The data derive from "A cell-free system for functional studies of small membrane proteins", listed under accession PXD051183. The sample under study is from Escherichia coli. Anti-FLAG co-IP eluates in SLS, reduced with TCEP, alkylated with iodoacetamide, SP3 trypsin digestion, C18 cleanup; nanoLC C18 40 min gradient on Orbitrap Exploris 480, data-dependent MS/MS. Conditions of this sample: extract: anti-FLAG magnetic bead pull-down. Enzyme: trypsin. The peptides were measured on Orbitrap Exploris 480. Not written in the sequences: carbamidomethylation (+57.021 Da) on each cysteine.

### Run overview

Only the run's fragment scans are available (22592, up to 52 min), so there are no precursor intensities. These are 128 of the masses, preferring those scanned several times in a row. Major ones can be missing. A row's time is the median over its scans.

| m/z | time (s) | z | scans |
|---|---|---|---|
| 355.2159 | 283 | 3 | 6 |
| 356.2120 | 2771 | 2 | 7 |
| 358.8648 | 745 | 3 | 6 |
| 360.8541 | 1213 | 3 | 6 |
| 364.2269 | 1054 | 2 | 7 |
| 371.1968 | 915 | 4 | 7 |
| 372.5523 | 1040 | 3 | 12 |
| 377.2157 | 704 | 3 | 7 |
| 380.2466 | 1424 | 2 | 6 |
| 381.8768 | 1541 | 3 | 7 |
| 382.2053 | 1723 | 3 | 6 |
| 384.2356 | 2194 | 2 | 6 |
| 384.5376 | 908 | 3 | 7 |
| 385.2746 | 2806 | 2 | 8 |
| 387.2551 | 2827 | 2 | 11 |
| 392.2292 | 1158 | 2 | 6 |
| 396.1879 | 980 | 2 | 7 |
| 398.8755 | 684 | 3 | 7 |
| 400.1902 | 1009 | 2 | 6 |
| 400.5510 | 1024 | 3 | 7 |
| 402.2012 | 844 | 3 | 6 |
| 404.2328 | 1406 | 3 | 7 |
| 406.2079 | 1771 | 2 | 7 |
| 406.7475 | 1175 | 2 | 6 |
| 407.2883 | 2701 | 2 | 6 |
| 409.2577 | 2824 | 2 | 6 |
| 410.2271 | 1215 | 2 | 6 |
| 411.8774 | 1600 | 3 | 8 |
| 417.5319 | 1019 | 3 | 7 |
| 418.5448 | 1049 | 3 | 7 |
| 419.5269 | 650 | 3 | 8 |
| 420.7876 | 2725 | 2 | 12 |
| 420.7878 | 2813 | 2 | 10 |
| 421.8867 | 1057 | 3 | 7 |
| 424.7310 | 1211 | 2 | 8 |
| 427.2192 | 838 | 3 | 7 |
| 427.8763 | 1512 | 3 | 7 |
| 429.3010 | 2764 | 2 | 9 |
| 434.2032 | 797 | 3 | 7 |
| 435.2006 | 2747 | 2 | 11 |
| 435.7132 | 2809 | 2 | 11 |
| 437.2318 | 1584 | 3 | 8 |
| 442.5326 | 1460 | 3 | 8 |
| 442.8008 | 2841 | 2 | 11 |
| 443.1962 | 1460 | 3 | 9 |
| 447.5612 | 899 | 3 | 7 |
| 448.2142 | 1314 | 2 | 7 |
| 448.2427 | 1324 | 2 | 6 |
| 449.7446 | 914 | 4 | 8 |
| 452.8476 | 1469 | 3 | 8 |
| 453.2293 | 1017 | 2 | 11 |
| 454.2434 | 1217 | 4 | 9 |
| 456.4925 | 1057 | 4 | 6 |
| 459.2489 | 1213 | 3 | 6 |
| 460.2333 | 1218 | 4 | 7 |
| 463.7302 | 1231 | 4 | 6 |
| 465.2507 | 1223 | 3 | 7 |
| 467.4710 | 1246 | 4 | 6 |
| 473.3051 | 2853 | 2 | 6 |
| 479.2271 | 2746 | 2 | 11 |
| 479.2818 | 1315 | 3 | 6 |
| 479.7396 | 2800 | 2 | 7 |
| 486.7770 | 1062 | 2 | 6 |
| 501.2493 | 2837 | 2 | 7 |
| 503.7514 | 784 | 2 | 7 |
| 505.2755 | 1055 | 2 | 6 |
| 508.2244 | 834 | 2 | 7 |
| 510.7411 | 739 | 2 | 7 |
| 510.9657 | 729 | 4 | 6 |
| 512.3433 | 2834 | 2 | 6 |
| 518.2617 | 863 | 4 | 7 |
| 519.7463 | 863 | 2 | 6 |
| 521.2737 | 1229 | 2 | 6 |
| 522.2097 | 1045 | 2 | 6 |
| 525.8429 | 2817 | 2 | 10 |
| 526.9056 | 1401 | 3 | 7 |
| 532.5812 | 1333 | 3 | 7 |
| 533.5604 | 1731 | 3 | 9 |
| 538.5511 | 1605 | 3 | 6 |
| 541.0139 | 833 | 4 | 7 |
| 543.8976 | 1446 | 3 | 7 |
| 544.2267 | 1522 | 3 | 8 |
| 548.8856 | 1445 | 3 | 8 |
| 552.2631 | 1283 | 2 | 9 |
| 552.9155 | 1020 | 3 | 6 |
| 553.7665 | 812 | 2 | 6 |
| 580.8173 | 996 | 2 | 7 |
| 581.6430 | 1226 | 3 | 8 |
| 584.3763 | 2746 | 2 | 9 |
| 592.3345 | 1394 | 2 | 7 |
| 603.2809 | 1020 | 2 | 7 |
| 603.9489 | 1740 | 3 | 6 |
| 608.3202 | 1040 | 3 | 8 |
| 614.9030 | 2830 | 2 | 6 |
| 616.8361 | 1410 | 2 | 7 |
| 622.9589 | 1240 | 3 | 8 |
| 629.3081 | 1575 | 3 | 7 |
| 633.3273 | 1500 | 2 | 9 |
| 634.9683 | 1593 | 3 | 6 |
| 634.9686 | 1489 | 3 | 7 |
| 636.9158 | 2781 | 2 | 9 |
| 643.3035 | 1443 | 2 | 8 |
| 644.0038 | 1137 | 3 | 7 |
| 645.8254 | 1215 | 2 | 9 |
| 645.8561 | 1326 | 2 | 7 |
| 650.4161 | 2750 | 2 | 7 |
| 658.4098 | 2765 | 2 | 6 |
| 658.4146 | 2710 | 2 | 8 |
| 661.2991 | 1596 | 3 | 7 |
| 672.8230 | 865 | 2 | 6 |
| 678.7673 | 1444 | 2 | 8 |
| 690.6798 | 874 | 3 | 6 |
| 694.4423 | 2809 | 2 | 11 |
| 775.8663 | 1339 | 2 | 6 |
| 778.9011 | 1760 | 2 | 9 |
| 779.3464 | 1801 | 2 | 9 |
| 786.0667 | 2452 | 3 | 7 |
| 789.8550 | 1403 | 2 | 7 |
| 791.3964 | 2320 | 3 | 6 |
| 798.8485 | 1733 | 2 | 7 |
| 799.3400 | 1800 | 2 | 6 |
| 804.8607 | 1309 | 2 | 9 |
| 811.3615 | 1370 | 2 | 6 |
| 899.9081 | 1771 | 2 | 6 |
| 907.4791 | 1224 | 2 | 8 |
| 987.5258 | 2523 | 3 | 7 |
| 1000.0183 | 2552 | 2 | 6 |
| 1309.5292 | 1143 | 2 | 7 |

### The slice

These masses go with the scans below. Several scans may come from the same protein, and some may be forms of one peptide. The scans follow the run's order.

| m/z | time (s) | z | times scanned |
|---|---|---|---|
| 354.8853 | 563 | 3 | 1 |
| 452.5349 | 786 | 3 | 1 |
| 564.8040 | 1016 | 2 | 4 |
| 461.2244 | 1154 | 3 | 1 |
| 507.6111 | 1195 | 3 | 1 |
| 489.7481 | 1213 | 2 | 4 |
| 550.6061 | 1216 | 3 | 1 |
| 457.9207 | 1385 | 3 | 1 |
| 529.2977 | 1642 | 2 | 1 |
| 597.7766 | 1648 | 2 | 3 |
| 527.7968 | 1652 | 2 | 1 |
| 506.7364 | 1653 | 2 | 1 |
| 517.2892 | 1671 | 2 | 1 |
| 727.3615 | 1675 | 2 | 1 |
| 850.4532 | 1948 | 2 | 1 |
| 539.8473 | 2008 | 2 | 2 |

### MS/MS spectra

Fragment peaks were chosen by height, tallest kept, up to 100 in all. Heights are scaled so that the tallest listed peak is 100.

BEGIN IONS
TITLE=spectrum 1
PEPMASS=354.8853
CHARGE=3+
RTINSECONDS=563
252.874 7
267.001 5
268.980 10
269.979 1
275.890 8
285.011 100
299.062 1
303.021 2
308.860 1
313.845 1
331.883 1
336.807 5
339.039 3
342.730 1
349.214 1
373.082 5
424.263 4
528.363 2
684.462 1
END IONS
Peptide candidates:
  SKYGVKRPK (confidence 0.90)
Protein: Small ribosomal subunit protein uS12 (rpsL, P0A7S5)
Assignments:
* 528.363 = y4
* 684.462 = y6
* 342.730 = y6^2
* 424.263 = y7^2
* 349.214 = p-NH3^3

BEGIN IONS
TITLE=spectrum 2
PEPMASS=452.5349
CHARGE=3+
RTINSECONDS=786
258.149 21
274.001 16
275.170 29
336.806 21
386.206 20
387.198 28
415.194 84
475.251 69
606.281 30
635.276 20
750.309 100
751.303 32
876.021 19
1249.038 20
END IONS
Peptide candidates:
  REEYGDMAEQK (confidence 0.99)
Protein: Serine transporter SdaC (sdaC, P0AAD7)
Assignments:
* 275.170 = y2
* 475.251 = y4
* 606.281 = y5
* 415.194 = b3
* 635.276 = b5
* 750.309 = b6
* 258.149 = y2-NH3
* 386.206 = y3-H2O
* 387.198 = a3

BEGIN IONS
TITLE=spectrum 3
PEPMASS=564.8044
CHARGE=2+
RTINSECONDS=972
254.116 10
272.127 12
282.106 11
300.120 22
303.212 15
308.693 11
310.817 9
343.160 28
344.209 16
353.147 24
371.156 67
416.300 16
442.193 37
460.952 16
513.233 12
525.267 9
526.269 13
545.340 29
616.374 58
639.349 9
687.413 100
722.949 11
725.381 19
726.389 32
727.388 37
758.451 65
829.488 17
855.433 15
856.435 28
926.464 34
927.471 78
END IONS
Peptide candidates:
  [-17.0265]-QSTAAAAEIKR (confidence 0.99)
Protein: Methyl-accepting chemotaxis protein I (tsr, P02942)
Assignments:
* 303.212 = y2
* 416.300 = y3
* 545.340 = y4
* 616.374 = y5
* 308.693 = y5^2
* 687.413 = y6
* 344.209 = y6^2
* 758.451 = y7
* 829.488 = y8
* 300.120 = b3
* 371.156 = b4
* 442.193 = b5
* 513.233 = b6
* 282.106 = b3-H2O
* 353.147 = b4-H2O
* 272.127 = a3
* 343.160 = a4

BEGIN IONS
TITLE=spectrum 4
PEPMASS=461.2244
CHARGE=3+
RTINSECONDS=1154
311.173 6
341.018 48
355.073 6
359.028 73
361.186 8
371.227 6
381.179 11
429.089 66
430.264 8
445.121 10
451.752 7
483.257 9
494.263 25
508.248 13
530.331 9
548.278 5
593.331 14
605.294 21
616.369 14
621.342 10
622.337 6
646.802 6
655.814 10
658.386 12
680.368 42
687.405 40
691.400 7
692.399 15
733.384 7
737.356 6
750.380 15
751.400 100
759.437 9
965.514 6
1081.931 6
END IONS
Peptide candidates:
  ATDESKELFEGR (confidence 0.99)
Protein: Catalase-peroxidase 1 (katG1, Q7A978) (or a close relative)
Assignments:
* 361.186 = y3
* 508.248 = y4
* 621.342 = y5
* 311.173 = y5^2
* 750.380 = y6
* 965.514 = y8
* 483.257 = y8^2
* 605.294 = y10^2
* 655.814 = y11^2
* 646.802 = y11-H2O^2

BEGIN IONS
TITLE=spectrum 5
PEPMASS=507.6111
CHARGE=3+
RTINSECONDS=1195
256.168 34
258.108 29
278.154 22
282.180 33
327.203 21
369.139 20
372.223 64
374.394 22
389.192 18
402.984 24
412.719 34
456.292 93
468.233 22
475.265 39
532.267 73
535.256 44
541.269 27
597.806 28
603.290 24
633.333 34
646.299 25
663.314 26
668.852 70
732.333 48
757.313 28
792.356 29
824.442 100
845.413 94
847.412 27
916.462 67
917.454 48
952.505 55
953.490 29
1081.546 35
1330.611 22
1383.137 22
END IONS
Peptide candidates:
  LAAALEQGSSHPLAR (confidence 0.99)
Protein: Copper-exporting P-type ATPase (copA, Q8XD24)
Assignments:
* 456.292 = y4
* 824.442 = y8
* 412.719 = y8^2
* 952.505 = y9
* 1081.546 = y10
* 541.269 = y10^2
* 597.806 = y11^2
* 633.333 = y12^2
* 668.852 = y13^2
* 256.168 = b3
* 327.203 = b4
* 468.233 = y9-NH3^2
* 532.267 = y10-H2O^2
* 258.108 = internal EQ
* 282.180 = internal PLA

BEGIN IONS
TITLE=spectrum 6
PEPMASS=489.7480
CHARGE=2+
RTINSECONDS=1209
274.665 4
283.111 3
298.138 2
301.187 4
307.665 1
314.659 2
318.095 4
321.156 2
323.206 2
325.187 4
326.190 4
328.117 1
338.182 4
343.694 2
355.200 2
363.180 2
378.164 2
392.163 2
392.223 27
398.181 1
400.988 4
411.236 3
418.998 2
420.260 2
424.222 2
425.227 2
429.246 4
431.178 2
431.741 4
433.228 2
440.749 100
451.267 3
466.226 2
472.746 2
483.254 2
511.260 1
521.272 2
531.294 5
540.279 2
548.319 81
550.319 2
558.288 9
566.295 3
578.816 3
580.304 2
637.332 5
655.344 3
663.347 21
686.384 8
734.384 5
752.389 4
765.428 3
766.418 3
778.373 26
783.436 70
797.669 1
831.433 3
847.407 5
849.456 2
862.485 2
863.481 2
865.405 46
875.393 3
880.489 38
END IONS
Peptide candidates:
  LSDDPIYR (confidence 0.99)
Protein: C4-dicarboxylate transporter DcuA (dcuA, P0ABN7)
Assignments:
* 338.182 = y2
* 451.267 = y3
* 548.319 = y4
* 274.665 = y4^2
* 663.347 = y5
* 778.373 = y6
* 865.405 = y7
* 431.178 = b4
* 321.156 = y2-NH3
* 531.294 = y4-NH3
* 298.138 = b3-H2O
* 318.095 = internal SDD
* 328.117 = internal DDP

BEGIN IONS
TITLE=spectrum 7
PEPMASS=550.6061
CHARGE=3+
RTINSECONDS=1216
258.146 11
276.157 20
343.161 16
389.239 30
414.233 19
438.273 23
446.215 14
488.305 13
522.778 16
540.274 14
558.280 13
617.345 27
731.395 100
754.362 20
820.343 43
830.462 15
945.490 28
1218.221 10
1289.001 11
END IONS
Peptide candidates:
  GKDLGSM[+15.9949]DVNEVIEK (confidence 0.99)
Protein: Threonine--tRNA ligase (thrS, Q8XE27)
Assignments:
* 276.157 = y2
* 389.239 = y3
* 488.305 = y4
* 617.345 = y5
* 731.395 = y6
* 830.462 = y7
* 945.490 = y8
* 414.233 = b4
* 558.280 = b6
* 820.343 = b8
* 258.146 = y2-H2O
* 540.274 = b6-H2O
* 343.161 = internal VNE

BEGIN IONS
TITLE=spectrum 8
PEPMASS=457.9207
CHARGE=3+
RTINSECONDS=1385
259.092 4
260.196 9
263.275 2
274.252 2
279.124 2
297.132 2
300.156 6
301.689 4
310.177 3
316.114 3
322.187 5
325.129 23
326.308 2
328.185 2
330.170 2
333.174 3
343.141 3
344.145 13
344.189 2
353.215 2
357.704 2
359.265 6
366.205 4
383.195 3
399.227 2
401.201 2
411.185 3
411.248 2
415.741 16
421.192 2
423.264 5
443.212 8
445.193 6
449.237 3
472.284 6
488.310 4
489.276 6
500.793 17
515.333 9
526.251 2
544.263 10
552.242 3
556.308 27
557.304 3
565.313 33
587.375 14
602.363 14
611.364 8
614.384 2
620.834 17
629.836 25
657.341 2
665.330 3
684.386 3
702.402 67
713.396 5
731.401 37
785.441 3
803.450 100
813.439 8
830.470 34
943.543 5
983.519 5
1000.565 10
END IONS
Peptide candidates:
  LEEGLVELRGEK (confidence 0.99)
Protein: C4-dicarboxylate transporter DcuA (dcuA, P0ABN7)
Assignments:
* 333.174 = y3
* 489.276 = y4
* 602.363 = y5
* 301.689 = y5^2
* 731.401 = y6
* 366.205 = y6^2
* 830.470 = y7
* 415.741 = y7^2
* 943.543 = y8
* 472.284 = y8^2
* 1000.565 = y9
* 500.793 = y9^2
* 565.313 = y10^2
* 629.836 = y11^2
* 713.396 = y6-H2O
* 813.439 = y7-NH3
* 556.308 = y10-H2O^2
* 620.834 = y11-H2O^2
* 411.185 = b4-H2O
* 259.092 = internal EE
* 300.156 = internal EGL
* 316.114 = internal EEG

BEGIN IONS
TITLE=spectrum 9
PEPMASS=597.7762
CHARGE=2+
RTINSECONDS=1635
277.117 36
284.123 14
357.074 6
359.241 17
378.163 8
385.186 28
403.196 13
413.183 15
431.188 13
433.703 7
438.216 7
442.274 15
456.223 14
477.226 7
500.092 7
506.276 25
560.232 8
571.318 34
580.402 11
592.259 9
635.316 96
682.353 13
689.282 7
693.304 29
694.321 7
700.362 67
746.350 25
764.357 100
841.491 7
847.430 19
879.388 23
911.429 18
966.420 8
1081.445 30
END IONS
Peptide candidates:
  [-17.0265]-QATFEEM[+15.9949]IAR (confidence 0.99)
Protein: Large ribosomal subunit protein uL13 (rplM, P0AA12)
Assignments:
* 359.241 = y3
* 506.276 = y4
* 635.316 = y5
* 764.357 = y6
* 911.429 = y7
* 456.223 = y7^2
* 284.123 = b3
* 431.188 = b4
* 560.232 = b5
* 689.282 = b6
* 442.274 = y4-CH4SO
* 571.318 = y5-CH4SO
* 700.362 = y6-CH4SO
* 746.350 = y6-H2O
* 847.430 = y7-CH4SO
* 413.183 = b4-H2O
* 403.196 = a4
* 277.117 = internal FE
* 378.163 = internal TFE

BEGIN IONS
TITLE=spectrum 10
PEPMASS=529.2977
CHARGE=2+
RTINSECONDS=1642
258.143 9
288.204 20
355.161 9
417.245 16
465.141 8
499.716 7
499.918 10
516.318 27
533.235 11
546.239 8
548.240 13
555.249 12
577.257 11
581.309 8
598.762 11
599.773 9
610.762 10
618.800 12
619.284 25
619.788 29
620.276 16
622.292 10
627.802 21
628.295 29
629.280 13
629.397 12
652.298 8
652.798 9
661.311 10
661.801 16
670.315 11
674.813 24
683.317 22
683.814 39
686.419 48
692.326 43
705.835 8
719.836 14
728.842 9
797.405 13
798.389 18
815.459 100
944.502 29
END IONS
Compared with scan 8, this peptide measures about 314.16 Da lighter. Shifted by that mass: scan 8's y5 to 288.204 (y2 here), y6 to 417.245 (y3 here), y7 to 516.318 (y4 here), y8 to 629.397 (y5 here), y9 to 686.419 (y6 here).
Peptide candidates:
  LEEGLVELR (confidence 0.99)
Protein: C4-dicarboxylate transporter DcuA (dcuA, P0ABN7)
Assignments:
* 288.204 = y2
* 417.245 = y3
* 516.318 = y4
* 629.397 = y5
* 686.419 = y6
* 815.459 = y7
* 944.502 = y8

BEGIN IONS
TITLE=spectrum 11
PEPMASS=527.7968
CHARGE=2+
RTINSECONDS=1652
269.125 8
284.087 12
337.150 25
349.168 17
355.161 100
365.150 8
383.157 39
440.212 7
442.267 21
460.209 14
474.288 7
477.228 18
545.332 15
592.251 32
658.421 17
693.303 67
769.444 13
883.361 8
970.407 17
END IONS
Peptide candidates:
  NGPQLADLVK (confidence 0.95)
Protein: Glutamate--tRNA ligase (gltX, P04805)
Assignments:
* 474.288 = y4
* 545.332 = y5
* 658.421 = y6
* 442.267 = y8^2
* 269.125 = b3
* 769.444 = y7-NH3

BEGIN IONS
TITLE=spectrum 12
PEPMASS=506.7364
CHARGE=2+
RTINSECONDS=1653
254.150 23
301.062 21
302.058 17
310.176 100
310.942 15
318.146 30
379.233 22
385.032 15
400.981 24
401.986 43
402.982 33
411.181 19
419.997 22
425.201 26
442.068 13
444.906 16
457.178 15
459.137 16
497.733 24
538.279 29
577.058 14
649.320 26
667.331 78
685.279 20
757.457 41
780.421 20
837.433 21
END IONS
Peptide candidates: not identified

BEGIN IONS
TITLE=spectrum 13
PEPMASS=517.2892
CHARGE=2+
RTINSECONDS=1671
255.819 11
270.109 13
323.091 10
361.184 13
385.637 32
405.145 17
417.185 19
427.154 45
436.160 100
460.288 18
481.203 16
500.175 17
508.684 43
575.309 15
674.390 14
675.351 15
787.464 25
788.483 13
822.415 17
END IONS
Peptide candidates:
  VM[+15.9949]LVDALTR (confidence 0.99)
Protein: Penicillin-binding protein 1B (mrcB, P02919)
Assignments:
* 460.288 = y4
* 575.309 = y5
* 674.390 = y6
* 787.464 = y7

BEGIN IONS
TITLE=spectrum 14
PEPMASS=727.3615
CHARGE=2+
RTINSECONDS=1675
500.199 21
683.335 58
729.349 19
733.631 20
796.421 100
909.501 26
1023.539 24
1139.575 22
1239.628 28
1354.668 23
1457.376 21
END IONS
Peptide candidates:
  VDTDNILNSSTFK (confidence 0.99)
Protein: C4-dicarboxylate transporter DcuA (dcuA, P0ABN7)
Assignments:
* 683.335 = y6
* 796.421 = y7
* 909.501 = y8
* 1023.539 = y9
* 1239.628 = y11
* 1354.668 = y12

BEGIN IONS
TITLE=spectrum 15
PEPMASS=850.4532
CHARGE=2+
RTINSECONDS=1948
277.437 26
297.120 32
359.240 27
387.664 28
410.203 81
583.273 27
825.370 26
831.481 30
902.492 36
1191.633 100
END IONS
Peptide candidates:
  [-17.0265]-QGGALVTSTAATVTGINR (confidence 0.90)
Protein: Antigen 43 (flu, P39180)
Assignments:
* 1191.633 = y12
* 297.120 = b4
* 410.203 = b5

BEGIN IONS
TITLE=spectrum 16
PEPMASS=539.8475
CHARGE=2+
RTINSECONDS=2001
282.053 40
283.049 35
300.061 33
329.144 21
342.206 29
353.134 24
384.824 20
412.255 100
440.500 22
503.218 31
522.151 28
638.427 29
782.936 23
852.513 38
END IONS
Peptide candidates:
  ILDVLIPPAK (confidence 0.90)
Protein: ATP-dependent protease ATPase subunit HslU (hslU, P0A6H6)
Assignments:
* 412.255 = y4
* 638.427 = y6
* 852.513 = y8
* 342.206 = b3

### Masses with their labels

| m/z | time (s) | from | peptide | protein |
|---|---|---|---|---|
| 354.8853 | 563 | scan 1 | SKYGVKRPK | rpsL |
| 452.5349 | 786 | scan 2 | REEYGDMAEQK | sdaC |
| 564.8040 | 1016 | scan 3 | [-17.0265]-QSTAAAAEIKR | tsr |
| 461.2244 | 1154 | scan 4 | ATDESKELFEGR | katG1 (or a close relative) |
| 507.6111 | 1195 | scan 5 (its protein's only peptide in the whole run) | LAAALEQGSSHPLAR | copA (rests on one peptide) |
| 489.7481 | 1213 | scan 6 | LSDDPIYR | dcuA |
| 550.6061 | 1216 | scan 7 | GKDLGSM[+15.9949]DVNEVIEK | thrS |
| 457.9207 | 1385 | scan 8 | LEEGLVELRGEK | dcuA |
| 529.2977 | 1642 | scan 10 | LEEGLVELR | dcuA |
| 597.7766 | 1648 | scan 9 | [-17.0265]-QATFEEM[+15.9949]IAR | rplM |
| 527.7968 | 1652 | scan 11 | NGPQLADLVK | gltX |
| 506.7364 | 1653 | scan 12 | unknown | - |
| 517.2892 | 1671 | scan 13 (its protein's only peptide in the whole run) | VM[+15.9949]LVDALTR | mrcB (rests on one peptide) |
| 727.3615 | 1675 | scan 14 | VDTDNILNSSTFK | dcuA |
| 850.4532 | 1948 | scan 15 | [-17.0265]-QGGALVTSTAATVTGINR | flu |
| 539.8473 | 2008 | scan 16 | ILDVLIPPAK | hslU |

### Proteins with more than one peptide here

- Scans 6, 8, 10 and 14: 4 peptides of C4-dicarboxylate transporter DcuA (dcuA, P0ABN7). These scans cover residues 194-201, 204-215 and 279-291 of its 433 residues.